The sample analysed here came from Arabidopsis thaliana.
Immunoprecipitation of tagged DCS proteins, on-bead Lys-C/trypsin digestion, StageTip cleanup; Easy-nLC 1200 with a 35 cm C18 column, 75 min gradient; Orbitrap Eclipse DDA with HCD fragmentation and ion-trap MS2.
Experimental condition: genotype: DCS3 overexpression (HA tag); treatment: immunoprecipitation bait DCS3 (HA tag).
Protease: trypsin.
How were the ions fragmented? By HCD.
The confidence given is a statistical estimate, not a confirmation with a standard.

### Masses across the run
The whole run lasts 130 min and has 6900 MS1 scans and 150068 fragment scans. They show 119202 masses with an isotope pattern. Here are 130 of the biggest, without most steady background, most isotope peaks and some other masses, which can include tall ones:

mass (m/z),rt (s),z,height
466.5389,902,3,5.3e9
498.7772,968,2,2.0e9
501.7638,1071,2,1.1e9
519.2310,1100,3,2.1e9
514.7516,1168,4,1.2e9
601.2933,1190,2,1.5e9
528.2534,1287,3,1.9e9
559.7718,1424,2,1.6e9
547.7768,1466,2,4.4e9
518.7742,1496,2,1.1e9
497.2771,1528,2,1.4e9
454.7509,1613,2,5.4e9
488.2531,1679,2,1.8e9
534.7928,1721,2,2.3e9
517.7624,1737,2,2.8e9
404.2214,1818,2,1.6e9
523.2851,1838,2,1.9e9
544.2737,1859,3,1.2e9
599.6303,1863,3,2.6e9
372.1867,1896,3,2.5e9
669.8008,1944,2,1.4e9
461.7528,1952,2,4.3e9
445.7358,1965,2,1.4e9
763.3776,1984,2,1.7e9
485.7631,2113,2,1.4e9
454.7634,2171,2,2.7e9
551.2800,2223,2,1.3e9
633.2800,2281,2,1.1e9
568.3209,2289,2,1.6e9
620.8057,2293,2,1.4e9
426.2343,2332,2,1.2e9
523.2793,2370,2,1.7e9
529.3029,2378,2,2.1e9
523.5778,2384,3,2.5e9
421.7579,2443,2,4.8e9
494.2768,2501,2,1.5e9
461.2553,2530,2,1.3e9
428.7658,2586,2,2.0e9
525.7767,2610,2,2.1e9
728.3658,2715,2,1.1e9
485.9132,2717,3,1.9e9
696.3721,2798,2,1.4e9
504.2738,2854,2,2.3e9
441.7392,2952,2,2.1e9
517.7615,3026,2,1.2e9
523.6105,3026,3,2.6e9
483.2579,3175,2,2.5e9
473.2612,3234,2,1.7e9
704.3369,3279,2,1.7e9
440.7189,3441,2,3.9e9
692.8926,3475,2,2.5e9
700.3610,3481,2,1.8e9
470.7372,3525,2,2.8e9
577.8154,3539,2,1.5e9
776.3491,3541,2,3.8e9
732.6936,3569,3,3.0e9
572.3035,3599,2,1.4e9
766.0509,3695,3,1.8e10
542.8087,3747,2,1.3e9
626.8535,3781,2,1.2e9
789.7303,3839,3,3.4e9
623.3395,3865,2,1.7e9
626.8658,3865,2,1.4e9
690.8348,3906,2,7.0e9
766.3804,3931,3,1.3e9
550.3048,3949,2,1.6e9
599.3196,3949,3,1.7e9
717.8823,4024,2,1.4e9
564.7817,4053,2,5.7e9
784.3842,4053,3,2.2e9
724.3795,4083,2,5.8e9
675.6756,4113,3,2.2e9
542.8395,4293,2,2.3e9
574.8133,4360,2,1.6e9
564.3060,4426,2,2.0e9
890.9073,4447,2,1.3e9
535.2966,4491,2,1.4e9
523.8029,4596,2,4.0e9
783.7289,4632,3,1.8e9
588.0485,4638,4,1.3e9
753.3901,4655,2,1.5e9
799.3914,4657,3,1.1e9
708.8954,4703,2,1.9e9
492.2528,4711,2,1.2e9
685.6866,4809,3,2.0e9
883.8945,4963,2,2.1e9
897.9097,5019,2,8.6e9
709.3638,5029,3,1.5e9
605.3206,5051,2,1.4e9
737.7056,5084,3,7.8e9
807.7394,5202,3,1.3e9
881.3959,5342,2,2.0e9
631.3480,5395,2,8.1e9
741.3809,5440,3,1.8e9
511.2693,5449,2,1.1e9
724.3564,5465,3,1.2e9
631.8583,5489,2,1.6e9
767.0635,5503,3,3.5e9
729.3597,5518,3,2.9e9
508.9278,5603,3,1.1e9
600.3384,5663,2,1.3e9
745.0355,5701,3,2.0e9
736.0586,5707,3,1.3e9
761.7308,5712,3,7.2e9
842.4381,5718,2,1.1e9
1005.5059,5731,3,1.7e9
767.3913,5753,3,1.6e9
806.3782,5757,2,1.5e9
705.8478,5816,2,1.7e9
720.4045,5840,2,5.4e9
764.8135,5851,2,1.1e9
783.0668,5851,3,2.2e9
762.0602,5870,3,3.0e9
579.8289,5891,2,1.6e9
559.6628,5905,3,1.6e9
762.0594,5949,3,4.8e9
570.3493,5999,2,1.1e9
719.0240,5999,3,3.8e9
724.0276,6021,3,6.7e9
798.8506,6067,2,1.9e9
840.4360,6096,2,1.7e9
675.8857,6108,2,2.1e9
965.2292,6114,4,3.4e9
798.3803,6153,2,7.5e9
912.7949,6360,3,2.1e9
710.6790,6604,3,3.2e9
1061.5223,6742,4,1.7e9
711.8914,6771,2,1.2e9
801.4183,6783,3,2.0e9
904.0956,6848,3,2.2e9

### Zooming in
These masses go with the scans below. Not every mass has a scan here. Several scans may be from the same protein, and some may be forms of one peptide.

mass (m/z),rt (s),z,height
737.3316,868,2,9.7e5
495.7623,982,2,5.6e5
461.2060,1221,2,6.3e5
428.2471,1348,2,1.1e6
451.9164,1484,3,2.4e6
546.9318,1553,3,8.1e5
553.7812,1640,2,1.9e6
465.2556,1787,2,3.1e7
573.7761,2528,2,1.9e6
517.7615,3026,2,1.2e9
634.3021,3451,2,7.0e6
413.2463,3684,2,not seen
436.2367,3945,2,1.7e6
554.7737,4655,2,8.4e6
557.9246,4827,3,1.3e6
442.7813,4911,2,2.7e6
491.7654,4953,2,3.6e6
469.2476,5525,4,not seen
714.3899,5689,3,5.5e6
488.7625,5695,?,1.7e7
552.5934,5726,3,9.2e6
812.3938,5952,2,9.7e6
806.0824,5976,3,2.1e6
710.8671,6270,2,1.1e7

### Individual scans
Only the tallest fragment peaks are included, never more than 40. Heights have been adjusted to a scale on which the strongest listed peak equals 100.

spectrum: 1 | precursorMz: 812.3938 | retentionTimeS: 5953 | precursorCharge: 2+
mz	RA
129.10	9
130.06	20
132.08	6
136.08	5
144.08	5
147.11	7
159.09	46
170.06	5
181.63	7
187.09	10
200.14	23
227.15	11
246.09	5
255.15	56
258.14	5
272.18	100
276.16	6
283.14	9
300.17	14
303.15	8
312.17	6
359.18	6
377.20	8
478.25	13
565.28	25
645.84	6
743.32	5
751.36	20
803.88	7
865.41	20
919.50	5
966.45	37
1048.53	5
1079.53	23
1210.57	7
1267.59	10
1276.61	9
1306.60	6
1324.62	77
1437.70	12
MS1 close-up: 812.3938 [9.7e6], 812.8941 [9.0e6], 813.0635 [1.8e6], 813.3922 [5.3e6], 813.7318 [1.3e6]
Leading candidate: WLGGMLTNWSTTEK
Estimated probability: 99%
Close rivals: none
Annotation:
147.11 → y1+
276.16 → y2+
377.20 → y3+
478.25 → y4+
565.28 → y5+
751.36 → y6+
865.41 → y7+
966.45 → y8+
1079.53 → y9+
1210.57 → y10+
1267.59 → y11+
1324.62 → y12+
1437.70 → y13+
300.17 → b2+
129.10 → y1-H2O+
258.14 → y2-H2O+
1306.60 → y12-H2O+
272.18 → a2+
803.88 → parent-NH3++
246.09 → GGM internal
359.18 → LGGM internal
159.09 → immonium W

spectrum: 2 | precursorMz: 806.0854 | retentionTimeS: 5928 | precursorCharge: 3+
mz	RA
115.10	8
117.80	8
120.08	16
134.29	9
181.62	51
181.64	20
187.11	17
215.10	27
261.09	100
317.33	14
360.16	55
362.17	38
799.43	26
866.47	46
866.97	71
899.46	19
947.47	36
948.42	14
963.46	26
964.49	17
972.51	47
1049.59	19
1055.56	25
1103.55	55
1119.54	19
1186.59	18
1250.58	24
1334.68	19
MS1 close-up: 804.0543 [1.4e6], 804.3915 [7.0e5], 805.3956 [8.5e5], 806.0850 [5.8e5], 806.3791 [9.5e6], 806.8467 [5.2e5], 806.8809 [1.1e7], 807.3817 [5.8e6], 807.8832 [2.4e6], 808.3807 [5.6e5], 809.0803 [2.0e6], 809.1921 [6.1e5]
Leading candidate: MEVIPDPTTVHFHLPNNLSVR
Estimated probability: 90%
Close rivals: none
Annotation:
799.43 → y7+
1049.59 → y9+
866.47 → y15++
972.51 → y17++
261.09 → b2+
360.16 → b3+
963.46 → b17-NH3++
120.08 → immonium F
866.97 → y15++ isotope

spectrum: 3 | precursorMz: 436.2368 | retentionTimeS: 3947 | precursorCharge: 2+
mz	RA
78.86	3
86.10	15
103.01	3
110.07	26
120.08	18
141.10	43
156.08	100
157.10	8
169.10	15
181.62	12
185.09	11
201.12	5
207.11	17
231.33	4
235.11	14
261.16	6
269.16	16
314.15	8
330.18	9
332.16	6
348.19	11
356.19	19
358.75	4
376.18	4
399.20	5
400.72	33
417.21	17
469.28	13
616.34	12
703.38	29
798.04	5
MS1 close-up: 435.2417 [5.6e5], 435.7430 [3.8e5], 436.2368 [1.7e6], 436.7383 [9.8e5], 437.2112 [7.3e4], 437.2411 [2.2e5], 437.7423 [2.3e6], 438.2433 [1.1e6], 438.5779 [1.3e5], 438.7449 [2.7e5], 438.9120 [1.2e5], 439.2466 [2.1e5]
Leading candidate: APSFLSIH
Estimated probability: 99%
Close rivals: none
Annotation:
156.08 → y1+
269.16 → y2+
356.19 → y3+
469.28 → y4+
616.34 → y5+
703.38 → y6+
400.72 → y7++
169.10 → b2+
141.10 → a2+
157.10 → PS-CO internal
185.09 → PS internal
201.12 → LS internal
207.11 → SF-CO internal
235.11 → SF internal
261.16 → FL internal
314.15 → PSF-H2O internal
330.18 → SFL-H2O internal
332.16 → PSF internal
348.19 → SFL internal
86.10 → immonium L/I
110.07 → immonium H
120.08 → immonium F

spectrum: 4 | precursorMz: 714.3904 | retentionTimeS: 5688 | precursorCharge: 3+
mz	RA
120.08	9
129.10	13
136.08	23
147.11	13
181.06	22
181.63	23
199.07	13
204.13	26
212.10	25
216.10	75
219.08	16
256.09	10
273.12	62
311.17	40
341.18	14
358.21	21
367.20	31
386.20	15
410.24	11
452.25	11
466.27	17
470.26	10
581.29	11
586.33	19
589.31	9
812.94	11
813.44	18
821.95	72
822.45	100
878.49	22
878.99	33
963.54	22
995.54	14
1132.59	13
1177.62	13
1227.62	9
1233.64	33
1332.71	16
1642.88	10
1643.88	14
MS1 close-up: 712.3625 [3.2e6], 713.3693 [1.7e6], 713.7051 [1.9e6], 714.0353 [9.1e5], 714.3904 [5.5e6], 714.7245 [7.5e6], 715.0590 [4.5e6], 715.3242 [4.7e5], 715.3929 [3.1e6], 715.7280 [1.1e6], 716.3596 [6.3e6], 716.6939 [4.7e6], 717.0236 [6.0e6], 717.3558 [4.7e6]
Leading candidate: SQGILPNVVTHTTLVDVYGK
Estimated probability: 99%
Close rivals: none
Annotation:
147.11 → y1+
204.13 → y2+
367.20 → y3+
466.27 → y4+
581.29 → y5+
995.54 → y9+
1132.59 → y10+
1233.64 → y11+
1332.71 → y12+
1642.88 → y15+
821.95 → y15++
878.49 → y16++
963.54 → y18++
216.10 → b2+
273.12 → b3+
386.20 → b4+
129.10 → y1-H2O+
812.94 → y15-H2O++
199.07 → b2-NH3+
256.09 → b3-NH3+
878.99 → b17-H2O++
358.21 → a4+
212.10 → PN internal
311.17 → PNV internal
410.24 → PNVV internal
136.08 → immonium Y
813.44 → y15-H2O++ isotope
822.45 → y15++ isotope
1643.88 → y15+ isotope

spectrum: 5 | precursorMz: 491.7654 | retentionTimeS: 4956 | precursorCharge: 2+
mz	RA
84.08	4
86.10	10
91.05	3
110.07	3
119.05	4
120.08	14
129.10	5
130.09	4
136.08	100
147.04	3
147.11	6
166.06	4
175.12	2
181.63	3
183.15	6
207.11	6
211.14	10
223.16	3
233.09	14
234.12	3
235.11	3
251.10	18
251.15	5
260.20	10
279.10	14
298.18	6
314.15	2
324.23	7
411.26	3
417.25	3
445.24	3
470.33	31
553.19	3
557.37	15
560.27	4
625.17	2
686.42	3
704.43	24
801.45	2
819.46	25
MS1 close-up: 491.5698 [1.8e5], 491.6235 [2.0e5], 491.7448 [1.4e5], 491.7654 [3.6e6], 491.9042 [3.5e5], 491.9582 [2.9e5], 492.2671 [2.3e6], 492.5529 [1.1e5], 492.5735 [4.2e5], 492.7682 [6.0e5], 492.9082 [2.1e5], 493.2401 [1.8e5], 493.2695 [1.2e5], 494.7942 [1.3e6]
Leading candidate: YDFSPLLK
Estimated probability: 99%
Close rivals: none
Annotation:
147.11 → y1+
260.20 → y2+
470.33 → y4+
557.37 → y5+
704.43 → y6+
819.46 → y7+
279.10 → b2+
129.10 → y1-H2O+
130.09 → y1-NH3+
686.42 → y6-H2O+
801.45 → y7-H2O+
251.10 → a2+
183.15 → PL-CO internal
207.11 → FS-CO internal
211.14 → PL internal
235.11 → FS internal
298.18 → SPL internal
324.23 → PLL internal
411.26 → SPLL internal
445.24 → FSPL internal
84.08 → immonium K-NH3
86.10 → immonium L/I
120.08 → immonium F
136.08 → immonium Y

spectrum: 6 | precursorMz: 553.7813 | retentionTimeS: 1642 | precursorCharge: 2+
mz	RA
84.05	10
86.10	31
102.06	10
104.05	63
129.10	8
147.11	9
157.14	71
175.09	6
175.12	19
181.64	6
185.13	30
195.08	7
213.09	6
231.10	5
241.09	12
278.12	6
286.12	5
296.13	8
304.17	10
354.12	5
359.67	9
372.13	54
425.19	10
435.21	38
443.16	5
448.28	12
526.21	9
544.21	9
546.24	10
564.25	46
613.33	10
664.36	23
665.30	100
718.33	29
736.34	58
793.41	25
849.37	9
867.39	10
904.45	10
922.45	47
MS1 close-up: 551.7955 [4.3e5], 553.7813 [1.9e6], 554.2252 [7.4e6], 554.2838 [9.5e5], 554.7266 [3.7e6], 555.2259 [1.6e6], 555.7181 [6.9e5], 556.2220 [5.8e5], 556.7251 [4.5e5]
Leading candidate: ALEESESTLK
Estimated probability: 99%
Close rivals: none
Annotation:
147.11 → y1+
448.28 → y4+
664.36 → y6+
793.41 → y7+
922.45 → y8+
185.13 → b2+
129.10 → y1-H2O+
157.14 → a2+
84.05 → immonium E-H2O
86.10 → immonium L/I
102.06 → immonium E

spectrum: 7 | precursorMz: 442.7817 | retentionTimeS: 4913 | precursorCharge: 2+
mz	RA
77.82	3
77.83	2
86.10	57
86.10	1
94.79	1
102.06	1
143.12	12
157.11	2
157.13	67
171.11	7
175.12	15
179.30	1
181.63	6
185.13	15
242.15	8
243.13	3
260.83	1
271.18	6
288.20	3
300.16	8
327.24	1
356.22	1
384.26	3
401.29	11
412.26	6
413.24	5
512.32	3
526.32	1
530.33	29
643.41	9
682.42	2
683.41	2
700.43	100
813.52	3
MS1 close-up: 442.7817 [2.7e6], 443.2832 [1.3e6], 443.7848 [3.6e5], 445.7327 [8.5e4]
Leading candidate: ALVAELLR
Estimated probability: 99%
Close rivals: none
Annotation:
175.12 → y1+
288.20 → y2+
401.29 → y3+
530.33 → y4+
700.43 → y6+
813.52 → y7+
185.13 → b2+
271.18 → y2-NH3+
384.26 → y3-NH3+
512.32 → y4-H2O+
682.42 → y6-H2O+
683.41 → y6-NH3+
157.13 → a2+
143.12 → VA-CO internal
171.11 → VA internal
243.13 → EL internal
300.16 → VAE internal
356.22 → ELL internal
413.24 → LVAE internal
86.10 → immonium L/I
102.06 → immonium E

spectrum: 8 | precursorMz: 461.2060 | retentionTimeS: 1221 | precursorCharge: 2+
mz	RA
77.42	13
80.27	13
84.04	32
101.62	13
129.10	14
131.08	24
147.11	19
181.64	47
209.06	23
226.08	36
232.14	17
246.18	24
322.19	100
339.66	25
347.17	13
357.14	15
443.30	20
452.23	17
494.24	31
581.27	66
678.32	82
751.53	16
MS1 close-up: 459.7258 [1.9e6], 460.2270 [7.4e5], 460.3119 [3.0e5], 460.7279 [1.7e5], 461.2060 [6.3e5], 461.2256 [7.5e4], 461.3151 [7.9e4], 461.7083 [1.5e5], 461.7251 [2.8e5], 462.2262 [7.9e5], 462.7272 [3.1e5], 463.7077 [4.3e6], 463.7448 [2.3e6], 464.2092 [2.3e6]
Leading candidate: ENPSGDFR
Estimated probability: 90%
Close rivals: none
Annotation:
322.19 → y2+
494.24 → y4+
581.27 → y5+
678.32 → y6+
339.66 → y6++
226.08 → b2-H2O+
357.14 → PSGD internal
84.04 → immonium E-H2O

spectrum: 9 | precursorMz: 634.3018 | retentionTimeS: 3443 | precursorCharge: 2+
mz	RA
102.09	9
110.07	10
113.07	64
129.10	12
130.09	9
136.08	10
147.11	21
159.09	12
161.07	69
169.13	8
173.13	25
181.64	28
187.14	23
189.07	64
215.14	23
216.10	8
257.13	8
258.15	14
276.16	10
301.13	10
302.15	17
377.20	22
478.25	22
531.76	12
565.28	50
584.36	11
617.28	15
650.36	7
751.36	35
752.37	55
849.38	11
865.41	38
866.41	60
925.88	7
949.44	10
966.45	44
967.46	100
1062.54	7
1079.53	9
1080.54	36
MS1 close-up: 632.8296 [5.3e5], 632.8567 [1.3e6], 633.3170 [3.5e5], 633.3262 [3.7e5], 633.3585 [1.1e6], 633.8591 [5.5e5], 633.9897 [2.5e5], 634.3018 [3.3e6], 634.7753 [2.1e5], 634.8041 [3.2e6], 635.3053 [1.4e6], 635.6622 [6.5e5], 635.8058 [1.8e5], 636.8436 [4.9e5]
Compared with scan 1, the neutral mass is about 356.18 Da lighter. Shared peaks include that scan's y2+, y3+, y4+, y5+, y6+, y7+, y8+ and y9+.
Leading candidate: GMLTNWSTTEK
Estimated probability: 99%
Close rivals: none
Annotation:
147.11 → y1+
276.16 → y2+
377.20 → y3+
478.25 → y4+
565.28 → y5+
751.36 → y6+
865.41 → y7+
966.45 → y8+
1079.53 → y9+
189.07 → b2+
302.15 → b3+
129.10 → y1-H2O+
130.09 → y1-NH3+
258.15 → y2-H2O+
531.76 → y9-NH3++
161.07 → a2+
187.14 → LT-CO internal
215.14 → LT internal
216.10 → TN internal
301.13 → NW internal
159.09 → immonium W

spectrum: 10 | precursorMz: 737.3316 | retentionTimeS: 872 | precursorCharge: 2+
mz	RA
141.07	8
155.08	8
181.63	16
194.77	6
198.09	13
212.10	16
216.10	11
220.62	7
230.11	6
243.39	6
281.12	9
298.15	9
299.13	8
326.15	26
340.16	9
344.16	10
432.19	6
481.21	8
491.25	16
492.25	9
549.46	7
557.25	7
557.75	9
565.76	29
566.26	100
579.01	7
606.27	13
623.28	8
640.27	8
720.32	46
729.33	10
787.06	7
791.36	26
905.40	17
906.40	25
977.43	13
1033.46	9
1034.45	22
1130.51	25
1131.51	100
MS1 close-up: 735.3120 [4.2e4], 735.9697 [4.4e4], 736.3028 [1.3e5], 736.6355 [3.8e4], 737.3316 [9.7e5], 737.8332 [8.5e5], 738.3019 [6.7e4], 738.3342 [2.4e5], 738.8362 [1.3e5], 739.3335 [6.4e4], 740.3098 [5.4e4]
Leading candidate: unassigned

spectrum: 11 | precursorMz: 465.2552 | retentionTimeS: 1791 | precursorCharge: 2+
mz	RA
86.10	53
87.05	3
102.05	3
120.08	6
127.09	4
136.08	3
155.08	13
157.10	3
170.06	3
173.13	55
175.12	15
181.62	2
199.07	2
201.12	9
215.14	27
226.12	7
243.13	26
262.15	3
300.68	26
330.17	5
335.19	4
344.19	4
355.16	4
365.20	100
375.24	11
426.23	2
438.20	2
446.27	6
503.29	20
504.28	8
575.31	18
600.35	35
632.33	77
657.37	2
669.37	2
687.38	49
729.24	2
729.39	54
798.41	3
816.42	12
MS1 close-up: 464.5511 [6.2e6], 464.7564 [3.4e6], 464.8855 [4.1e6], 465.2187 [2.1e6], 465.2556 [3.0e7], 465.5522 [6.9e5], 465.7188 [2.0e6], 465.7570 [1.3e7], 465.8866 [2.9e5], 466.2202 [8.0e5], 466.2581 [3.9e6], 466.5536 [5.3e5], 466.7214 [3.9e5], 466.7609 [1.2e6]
Leading candidate: IESPGALSR
Estimated probability: 99%
Close rivals: none
Annotation:
175.12 → y1+
262.15 → y2+
375.24 → y3+
446.27 → y4+
503.29 → y5+
600.35 → y6+
300.68 → y6++
687.38 → y7+
344.19 → y7++
816.42 → y8+
243.13 → b2+
330.17 → b3+
669.37 → y7-H2O+
335.19 → y7-H2O++
798.41 → y8-H2O+
215.14 → a2+
127.09 → PG-CO internal
155.08 → PG internal
173.13 → LS-CO internal
201.12 → LS internal
226.12 → PGA internal
86.10 → immonium L/I
102.05 → immonium E

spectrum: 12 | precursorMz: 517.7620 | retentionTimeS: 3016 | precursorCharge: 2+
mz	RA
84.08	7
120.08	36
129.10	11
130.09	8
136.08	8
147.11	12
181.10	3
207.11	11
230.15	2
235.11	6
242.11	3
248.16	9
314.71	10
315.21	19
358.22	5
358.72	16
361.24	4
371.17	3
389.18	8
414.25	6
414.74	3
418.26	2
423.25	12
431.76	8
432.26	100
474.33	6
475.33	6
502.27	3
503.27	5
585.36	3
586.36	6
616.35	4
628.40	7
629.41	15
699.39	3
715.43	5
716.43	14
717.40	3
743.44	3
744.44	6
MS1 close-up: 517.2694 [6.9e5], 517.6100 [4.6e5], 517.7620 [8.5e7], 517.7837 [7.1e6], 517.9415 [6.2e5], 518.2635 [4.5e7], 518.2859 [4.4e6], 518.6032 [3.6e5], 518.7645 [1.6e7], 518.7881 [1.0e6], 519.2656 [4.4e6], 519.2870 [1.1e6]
Leading candidate: no confident match

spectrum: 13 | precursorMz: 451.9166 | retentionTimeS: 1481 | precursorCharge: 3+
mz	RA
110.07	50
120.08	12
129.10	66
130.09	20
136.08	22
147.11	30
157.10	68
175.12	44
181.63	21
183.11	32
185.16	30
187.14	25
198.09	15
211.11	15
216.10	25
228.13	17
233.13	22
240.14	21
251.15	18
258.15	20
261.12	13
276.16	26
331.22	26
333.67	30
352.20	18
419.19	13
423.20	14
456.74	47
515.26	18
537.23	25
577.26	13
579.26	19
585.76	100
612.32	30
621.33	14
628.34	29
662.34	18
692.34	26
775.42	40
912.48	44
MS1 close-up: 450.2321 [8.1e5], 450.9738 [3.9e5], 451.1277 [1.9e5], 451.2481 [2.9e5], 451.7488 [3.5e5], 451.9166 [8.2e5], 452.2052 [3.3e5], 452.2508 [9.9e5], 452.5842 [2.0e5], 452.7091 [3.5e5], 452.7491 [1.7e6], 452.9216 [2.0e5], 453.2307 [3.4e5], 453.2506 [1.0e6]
Leading candidate: LNTIHLEEKEK
Estimated probability: 99%
Close rivals: none
Annotation:
147.11 → y1+
276.16 → y2+
662.34 → y5+
775.42 → y6+
912.48 → y7+
456.74 → y7++
228.13 → b2+
129.10 → y1-H2O+
130.09 → y1-NH3+
258.15 → y2-H2O+
612.32 → y10-NH3++
211.11 → b2-NH3+
352.20 → TIH internal
110.07 → immonium H

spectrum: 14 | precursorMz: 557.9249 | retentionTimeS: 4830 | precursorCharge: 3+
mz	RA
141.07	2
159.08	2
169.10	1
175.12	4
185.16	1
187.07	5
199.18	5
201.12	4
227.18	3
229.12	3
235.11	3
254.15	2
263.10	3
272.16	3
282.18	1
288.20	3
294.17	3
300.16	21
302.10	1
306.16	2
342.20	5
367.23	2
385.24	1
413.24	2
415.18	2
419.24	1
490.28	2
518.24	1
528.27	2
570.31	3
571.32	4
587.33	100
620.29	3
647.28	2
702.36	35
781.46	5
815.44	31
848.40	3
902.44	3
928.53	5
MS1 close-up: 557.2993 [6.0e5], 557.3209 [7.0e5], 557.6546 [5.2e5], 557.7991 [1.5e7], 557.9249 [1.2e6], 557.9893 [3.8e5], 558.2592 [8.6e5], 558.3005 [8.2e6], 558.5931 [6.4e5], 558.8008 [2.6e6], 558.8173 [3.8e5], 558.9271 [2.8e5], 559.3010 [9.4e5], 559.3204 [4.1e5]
Leading candidate: RYWNIDLEEM(ox)MR
Estimated probability: 85%
Close rivals: RYWNIDLEEMM(ox)R - 5%
Annotation (best match):
175.12 → y1+
306.16 → y2+
620.29 → b4+
848.40 → b6+
518.24 → y4-CH4SO+
647.28 → y5-CH4SO+

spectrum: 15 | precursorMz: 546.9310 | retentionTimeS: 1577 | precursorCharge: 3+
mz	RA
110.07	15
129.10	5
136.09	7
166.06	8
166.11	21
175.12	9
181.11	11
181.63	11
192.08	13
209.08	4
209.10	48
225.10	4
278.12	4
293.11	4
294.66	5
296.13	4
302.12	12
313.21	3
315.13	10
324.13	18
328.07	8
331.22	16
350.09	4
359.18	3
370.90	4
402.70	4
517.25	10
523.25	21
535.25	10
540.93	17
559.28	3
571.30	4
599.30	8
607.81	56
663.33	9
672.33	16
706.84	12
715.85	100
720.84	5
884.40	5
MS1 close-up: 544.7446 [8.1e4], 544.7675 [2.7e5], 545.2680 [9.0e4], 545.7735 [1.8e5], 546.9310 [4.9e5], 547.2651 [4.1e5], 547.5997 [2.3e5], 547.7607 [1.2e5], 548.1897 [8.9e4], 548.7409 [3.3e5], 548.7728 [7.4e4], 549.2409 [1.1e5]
Leading candidate: AHSEPASLEEAADRR
Estimated probability: 99%
Close rivals: none
Annotation:
175.12 → y1+
331.22 → y2+
166.11 → y2++
294.66 → y5++
359.18 → y6++
559.28 → y10++
607.81 → y11++
672.33 → y12++
715.85 → y13++
523.25 → y14+++
209.10 → b2+
296.13 → b3+
313.21 → y2-H2O+
571.30 → y5-NH3+
599.30 → y11-NH3++
663.33 → y12-H2O++
706.84 → y13-H2O++
278.12 → b3-H2O+
181.11 → a2+
540.93 → parent-H2O+++
225.10 → HS internal
110.07 → immonium H

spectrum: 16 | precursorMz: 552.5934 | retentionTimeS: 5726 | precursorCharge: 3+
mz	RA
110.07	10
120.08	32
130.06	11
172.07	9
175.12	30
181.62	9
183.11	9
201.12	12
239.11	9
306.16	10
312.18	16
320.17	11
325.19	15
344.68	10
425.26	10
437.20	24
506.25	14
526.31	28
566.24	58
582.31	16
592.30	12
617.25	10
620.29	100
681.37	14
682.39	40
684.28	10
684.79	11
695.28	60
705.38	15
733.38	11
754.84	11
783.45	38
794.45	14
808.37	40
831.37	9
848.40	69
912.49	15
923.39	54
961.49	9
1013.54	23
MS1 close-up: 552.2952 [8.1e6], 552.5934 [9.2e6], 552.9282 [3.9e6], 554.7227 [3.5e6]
Relative to scan 14, the neutral mass is about 15.99 Da lighter. Shared peaks include that scan's b4+, b6+, y1+ and y2+.
Leading candidate: RYWNIDLEEMMR
Estimated probability: 99%
Close rivals: none
Annotation:
175.12 → y1+
306.16 → y2+
437.20 → y3+
566.24 → y4+
695.28 → y5+
808.37 → y6+
923.39 → y7+
320.17 → b2+
506.25 → b3+
620.29 → b4+
733.38 → b5+
848.40 → b6+
961.49 → b7+
831.37 → b6-NH3+
592.30 → a4+
705.38 → a5+

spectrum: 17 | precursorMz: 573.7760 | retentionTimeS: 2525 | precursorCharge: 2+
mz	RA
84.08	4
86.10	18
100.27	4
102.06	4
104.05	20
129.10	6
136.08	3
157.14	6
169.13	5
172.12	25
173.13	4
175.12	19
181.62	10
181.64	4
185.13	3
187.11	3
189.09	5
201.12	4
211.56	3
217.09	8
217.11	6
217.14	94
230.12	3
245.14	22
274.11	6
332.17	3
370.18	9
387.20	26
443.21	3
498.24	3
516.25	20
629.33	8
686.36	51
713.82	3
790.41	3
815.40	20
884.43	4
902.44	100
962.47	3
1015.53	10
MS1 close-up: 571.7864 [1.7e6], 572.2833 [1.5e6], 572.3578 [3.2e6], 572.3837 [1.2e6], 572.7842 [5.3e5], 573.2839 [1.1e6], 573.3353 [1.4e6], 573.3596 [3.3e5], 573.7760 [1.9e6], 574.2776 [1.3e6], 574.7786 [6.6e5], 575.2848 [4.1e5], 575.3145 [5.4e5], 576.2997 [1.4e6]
Leading candidate: MLSEGIEPDR
Estimated probability: 99%
Close rivals: none
Annotation:
175.12 → y1+
387.20 → y3+
516.25 → y4+
629.33 → y5+
686.36 → y6+
815.40 → y7+
902.44 → y8+
1015.53 → y9+
245.14 → b2+
332.17 → b3+
370.18 → y3-NH3+
498.24 → y4-H2O+
884.43 → y8-H2O+
443.21 → y8-NH3++
217.14 → a2+
173.13 → LS-CO internal
189.09 → SE-CO internal
201.12 → LS internal
217.09 → SE internal
274.11 → SEG internal
86.10 → immonium L/I
102.06 → immonium E
104.05 → immonium M

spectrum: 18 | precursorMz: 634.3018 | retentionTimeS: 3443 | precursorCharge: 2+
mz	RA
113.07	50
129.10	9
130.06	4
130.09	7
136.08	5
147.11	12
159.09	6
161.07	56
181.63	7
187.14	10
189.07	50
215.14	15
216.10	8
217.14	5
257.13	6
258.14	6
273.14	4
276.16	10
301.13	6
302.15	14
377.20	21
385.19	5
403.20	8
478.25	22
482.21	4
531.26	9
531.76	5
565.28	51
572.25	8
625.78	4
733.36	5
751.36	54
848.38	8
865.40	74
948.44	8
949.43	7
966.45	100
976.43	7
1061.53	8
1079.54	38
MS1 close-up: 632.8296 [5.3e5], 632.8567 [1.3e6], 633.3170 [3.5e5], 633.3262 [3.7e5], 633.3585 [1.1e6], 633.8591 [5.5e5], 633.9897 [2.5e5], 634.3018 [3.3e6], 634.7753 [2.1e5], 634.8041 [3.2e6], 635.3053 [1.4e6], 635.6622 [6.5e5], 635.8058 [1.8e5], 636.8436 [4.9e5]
The same precursor as scan 9 and at about the same time. The peaks in common include scan 9's y2+, y3+, y4+, y5+, y6+, y7+, y8+ and y9+.
Leading candidate: GMLTNWSTTEK
Estimated probability: 99%
Close rivals: none
Annotation:
147.11 → y1+
276.16 → y2+
377.20 → y3+
478.25 → y4+
565.28 → y5+
751.36 → y6+
865.40 → y7+
966.45 → y8+
1079.54 → y9+
189.07 → b2+
302.15 → b3+
403.20 → b4+
129.10 → y1-H2O+
130.09 → y1-NH3+
258.14 → y2-H2O+
733.36 → y6-H2O+
848.38 → y7-NH3+
948.44 → y8-H2O+
949.43 → y8-NH3+
1061.53 → y9-H2O+
531.26 → y9-H2O++
531.76 → y9-NH3++
385.19 → b4-H2O+
161.07 → a2+
625.78 → parent-NH3++
187.14 → LT-CO internal
215.14 → LT internal
216.10 → TN internal
273.14 → NW-CO internal
301.13 → NW internal
159.09 → immonium W

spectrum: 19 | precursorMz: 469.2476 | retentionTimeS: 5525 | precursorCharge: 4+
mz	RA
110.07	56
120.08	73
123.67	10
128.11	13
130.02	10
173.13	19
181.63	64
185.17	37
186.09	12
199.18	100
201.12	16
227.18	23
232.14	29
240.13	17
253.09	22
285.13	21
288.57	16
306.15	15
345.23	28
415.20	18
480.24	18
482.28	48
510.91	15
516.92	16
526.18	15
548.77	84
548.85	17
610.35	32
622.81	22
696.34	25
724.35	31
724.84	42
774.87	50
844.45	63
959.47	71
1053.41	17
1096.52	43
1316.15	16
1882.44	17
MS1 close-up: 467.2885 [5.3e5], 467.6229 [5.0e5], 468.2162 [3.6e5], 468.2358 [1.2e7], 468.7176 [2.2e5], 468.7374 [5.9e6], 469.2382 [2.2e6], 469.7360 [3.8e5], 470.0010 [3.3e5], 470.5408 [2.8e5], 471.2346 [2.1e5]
Leading candidate: ILVTGFFHDSFQHLGR
Estimated probability: 99%
Close rivals: none
Annotation:
232.14 → y2+
345.23 → y3+
482.28 → y4+
610.35 → y5+
844.45 → y7+
959.47 → y8+
480.24 → y8++
1096.52 → y9+
548.77 → y9++
415.20 → y10+++
724.35 → y12++
774.87 → y13++
516.92 → y13+++
227.18 → b2+
199.18 → a2+
173.13 → VT-CO internal
201.12 → VT internal
253.09 → HD internal
285.13 → FH internal
306.15 → TGF internal
110.07 → immonium H
120.08 → immonium F
724.84 → y12++ isotope

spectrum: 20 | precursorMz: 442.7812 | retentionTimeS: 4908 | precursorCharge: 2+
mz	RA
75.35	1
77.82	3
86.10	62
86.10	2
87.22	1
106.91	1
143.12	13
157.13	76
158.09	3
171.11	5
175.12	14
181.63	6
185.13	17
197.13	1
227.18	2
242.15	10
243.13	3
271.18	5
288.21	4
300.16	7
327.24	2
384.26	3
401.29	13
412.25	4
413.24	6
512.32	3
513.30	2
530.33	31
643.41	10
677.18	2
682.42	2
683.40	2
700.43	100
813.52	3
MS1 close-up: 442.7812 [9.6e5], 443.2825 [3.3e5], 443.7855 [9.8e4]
The same precursor as scan 7 and at about the same time. Shared peaks include scan 7's b2+, y1+, y2+, y3+, y4+, y6+ and y7+.
Leading candidate: ALVAELLR
Estimated probability: 99%
Close rivals: none
Annotation:
175.12 → y1+
288.21 → y2+
401.29 → y3+
530.33 → y4+
700.43 → y6+
813.52 → y7+
185.13 → b2+
158.09 → y1-NH3+
271.18 → y2-NH3+
384.26 → y3-NH3+
512.32 → y4-H2O+
513.30 → y4-NH3+
682.42 → y6-H2O+
157.13 → a2+
143.12 → VA-CO internal
171.11 → VA internal
227.18 → LL internal
243.13 → EL internal
300.16 → VAE internal
413.24 → LVAE internal
86.10 → immonium L/I

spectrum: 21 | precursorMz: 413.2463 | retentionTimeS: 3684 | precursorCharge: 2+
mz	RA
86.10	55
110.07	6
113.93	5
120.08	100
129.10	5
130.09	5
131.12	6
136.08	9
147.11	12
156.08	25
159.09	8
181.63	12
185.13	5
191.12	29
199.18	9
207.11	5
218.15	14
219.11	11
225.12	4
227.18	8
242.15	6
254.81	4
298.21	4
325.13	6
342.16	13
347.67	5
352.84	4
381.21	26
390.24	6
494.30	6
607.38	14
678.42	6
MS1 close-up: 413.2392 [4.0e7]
Leading candidate: FALIYAK
Estimated probability: 99%
Close rivals: none
Annotation:
147.11 → y1+
218.15 → y2+
381.21 → y3+
494.30 → y4+
607.38 → y5+
678.42 → y6+
219.11 → b2+
129.10 → y1-H2O+
130.09 → y1-NH3+
191.12 → a2+
185.13 → AL internal
199.18 → LI-CO internal
227.18 → LI internal
298.21 → ALI internal
390.24 → LIY internal
86.10 → immonium L/I
120.08 → immonium F
136.08 → immonium Y

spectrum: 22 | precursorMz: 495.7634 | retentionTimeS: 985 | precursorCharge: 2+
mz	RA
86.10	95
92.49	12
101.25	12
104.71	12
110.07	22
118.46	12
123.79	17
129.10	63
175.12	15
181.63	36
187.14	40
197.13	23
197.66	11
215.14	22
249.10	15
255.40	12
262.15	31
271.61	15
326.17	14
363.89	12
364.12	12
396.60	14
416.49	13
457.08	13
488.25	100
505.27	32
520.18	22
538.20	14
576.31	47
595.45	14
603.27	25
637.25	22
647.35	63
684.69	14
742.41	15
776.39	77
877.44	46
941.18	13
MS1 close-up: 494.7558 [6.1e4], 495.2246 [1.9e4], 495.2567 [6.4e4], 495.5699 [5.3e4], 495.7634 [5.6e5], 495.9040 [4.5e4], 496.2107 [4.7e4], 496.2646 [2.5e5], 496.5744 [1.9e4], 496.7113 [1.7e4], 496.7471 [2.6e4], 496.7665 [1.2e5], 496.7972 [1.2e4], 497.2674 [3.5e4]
Leading candidate: ITEAATGTAR
Estimated probability: 99%
Close rivals: none
Annotation:
175.12 → y1+
505.27 → y5+
576.31 → y6+
647.35 → y7+
776.39 → y8+
877.44 → y9+
215.14 → b2+
488.25 → y5-NH3+
197.13 → b2-H2O+
326.17 → b3-H2O+
187.14 → a2+
86.10 → immonium L/I

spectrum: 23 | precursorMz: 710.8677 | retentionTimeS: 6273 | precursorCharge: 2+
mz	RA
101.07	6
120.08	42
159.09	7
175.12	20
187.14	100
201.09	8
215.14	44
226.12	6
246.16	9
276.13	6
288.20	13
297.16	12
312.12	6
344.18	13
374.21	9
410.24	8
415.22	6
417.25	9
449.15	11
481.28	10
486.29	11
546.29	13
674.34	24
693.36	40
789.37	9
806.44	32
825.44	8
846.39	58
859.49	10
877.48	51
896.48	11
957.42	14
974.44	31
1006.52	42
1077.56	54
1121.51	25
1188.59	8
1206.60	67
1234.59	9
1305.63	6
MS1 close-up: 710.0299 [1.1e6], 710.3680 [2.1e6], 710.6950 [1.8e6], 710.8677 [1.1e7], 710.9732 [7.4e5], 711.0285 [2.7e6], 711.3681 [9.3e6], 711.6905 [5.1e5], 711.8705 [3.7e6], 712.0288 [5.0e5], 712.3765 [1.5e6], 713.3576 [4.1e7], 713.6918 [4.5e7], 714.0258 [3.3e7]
Leading candidate: TLEAEALFEELR
Estimated probability: 99%
Close rivals: none
Annotation:
175.12 → y1+
288.20 → y2+
417.25 → y3+
546.29 → y4+
693.36 → y5+
806.44 → y6+
877.48 → y7+
1006.52 → y8+
1077.56 → y9+
1206.60 → y10+
215.14 → b2+
344.18 → b3+
415.22 → b4+
1188.59 → y10-H2O+
187.14 → a2+
201.09 → EA internal
120.08 → immonium F

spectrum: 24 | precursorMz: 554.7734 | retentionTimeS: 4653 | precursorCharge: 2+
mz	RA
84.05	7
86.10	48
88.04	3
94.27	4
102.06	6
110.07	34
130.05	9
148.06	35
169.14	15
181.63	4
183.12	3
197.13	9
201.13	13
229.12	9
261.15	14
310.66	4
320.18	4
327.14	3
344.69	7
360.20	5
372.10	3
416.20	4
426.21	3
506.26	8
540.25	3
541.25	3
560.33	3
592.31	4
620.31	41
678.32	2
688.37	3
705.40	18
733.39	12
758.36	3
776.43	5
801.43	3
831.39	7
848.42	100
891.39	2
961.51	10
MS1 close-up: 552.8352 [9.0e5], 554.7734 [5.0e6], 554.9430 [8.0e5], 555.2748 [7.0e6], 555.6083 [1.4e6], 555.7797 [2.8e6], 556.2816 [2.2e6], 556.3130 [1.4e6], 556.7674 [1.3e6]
Relative to scan 16, this peptide measures about 547.23 Da lighter. Recurring here: that scan's b2+, b3+, b4+, b5+, b6+ and b7+. Moved by the same mass: scan 16's y5+ to 148.06 (y1+ here), y6+ to 261.15 (y2+ here).
Leading candidate: RYWNIDLE
Estimated probability: 99%
Close rivals: none
Annotation:
148.06 → y1+
261.15 → y2+
320.18 → b2+
506.26 → b3+
620.31 → b4+
310.66 → b4++
733.39 → b5+
848.42 → b6+
961.51 → b7+
130.05 → y1-H2O+
831.39 → b6-NH3+
416.20 → b6-NH3++
592.31 → a4+
705.40 → a5+
201.13 → ID-CO internal
229.12 → ID internal
84.05 → immonium E-H2O
86.10 → immonium L/I
88.04 → immonium D
102.06 → immonium E

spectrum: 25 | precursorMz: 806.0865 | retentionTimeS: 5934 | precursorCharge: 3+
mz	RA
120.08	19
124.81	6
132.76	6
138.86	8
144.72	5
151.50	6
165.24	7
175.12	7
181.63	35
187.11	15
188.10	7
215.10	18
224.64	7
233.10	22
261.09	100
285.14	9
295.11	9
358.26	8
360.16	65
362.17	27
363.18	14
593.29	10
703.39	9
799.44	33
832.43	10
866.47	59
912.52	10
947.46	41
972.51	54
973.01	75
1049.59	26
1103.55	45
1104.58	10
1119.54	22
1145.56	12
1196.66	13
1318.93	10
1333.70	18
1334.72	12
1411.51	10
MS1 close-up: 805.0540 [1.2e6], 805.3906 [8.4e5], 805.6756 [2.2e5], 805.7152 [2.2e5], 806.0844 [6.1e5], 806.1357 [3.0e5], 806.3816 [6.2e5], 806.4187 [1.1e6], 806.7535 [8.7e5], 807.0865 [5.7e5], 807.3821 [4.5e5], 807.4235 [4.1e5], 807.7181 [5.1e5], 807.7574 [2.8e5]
Same precursor as scan 2 and at about the same time. Shared peaks include scan 2's b2+, b3+, y7+, y9+, y15++ and y17++.
Leading candidate: MEVIPDPTTVHFHLPNNLSVR
Estimated probability: 99%
Close rivals: none
Annotation:
175.12 → y1+
799.44 → y7+
912.52 → y8+
1049.59 → y9+
1196.66 → y10+
866.47 → y15++
972.51 → y17++
261.09 → b2+
360.16 → b3+
233.10 → a2+
187.11 → SV internal
285.14 → HF internal
120.08 → immonium F
973.01 → y17++ isotope

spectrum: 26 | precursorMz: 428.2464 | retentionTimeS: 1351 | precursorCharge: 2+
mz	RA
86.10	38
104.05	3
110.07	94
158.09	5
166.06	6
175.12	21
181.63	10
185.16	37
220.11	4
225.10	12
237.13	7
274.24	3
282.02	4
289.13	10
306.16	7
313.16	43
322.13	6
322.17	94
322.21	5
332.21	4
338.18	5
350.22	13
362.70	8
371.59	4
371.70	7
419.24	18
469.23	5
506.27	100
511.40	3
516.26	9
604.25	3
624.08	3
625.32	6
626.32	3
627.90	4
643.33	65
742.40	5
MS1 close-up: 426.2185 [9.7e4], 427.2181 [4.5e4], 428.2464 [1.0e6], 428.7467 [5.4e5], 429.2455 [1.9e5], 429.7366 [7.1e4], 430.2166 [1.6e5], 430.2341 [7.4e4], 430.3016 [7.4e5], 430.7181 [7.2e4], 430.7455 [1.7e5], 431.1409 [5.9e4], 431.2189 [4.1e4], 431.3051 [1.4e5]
Leading candidate: LVHSIMR
Estimated probability: 99%
Close rivals: none
Annotation:
175.12 → y1+
306.16 → y2+
419.24 → y3+
506.27 → y4+
643.33 → y5+
322.17 → y5++
742.40 → y6+
371.70 → y6++
350.22 → b3+
158.09 → y1-NH3+
289.13 → y2-NH3+
625.32 → y5-H2O+
313.16 → y5-H2O++
362.70 → y6-H2O++
332.21 → b3-H2O+
185.16 → a2+
225.10 → HS internal
237.13 → VH internal
338.18 → HSI internal
86.10 → immonium L/I
104.05 → immonium M
110.07 → immonium H

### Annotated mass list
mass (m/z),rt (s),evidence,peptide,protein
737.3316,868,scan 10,unassigned,-
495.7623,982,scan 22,ITEAATGTAR,WEB1
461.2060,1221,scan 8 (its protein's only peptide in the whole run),ENPSGDFR,LUP1 (rests on one peptide)
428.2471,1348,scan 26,LVHSIMR,At2g40290 (or a close relative)
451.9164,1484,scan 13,LNTIHLEEKEK,At2g20760
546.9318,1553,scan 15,AHSEPASLEEAADRR,KLCR1
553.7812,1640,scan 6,ALEESESTLK,WEB1
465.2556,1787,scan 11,IESPGALSR,Ypt/Rab-GAP domain of gyp1p superfamily protein (Q9SVN9)
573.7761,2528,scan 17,MLSEGIEPDR,CRP1
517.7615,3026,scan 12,unassigned,-
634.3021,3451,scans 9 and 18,GMLTNWSTTEK,rps2
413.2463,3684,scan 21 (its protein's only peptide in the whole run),FALIYAK,At3g05500 (rests on one peptide)
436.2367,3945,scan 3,APSFLSIH,CRTISO
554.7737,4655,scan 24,RYWNIDLE,rps2
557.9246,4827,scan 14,RYWNIDLEEM(ox)MR (site uncertain),rps2
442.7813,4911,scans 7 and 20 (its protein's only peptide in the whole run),ALVAELLR,FAB1C (rests on one peptide)
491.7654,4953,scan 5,YDFSPLLK,CRP1
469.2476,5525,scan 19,ILVTGFFHDSFQHLGR,CAMTA5
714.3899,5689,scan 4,SQGILPNVVTHTTLVDVYGK,CRP1
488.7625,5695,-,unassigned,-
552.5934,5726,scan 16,RYWNIDLEEMMR,rps2
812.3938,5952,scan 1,WLGGMLTNWSTTEK,rps2
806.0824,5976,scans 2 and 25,MEVIPDPTTVHFHLPNNLSVR,CRTISO
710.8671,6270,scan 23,TLEAEALFEELR,CRP1

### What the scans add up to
- Scans 1, 9, 14, 16, 18 and 24: 4 peptides of Small ribosomal subunit protein uS2c (rps2, P56797). These scans cover residues 4-15 and 100-113 of its 236 residues.
- Scans 2, 3 and 25: 2 peptides of Prolycopene isomerase, chloroplastic (CRTISO, Q9M9Y8). These scans cover residues 156-176 and 388-395 of its 595 residues.
- Scans 4, 5, 17 and 23: 4 peptides of Pentatricopeptide repeat-containing protein At5g42310, chloroplastic (CRP1, Q8L844). These scans cover residues 82-89, 320-331, 470-479 and 542-561 of its 709 residues.
- Scans 6 and 22: 2 peptides of Protein WEAK CHLOROPLAST MOVEMENT UNDER BLUE LIGHT 1 (WEB1, O48724). These scans cover residues 122-131 and 618-627 of its 807 residues.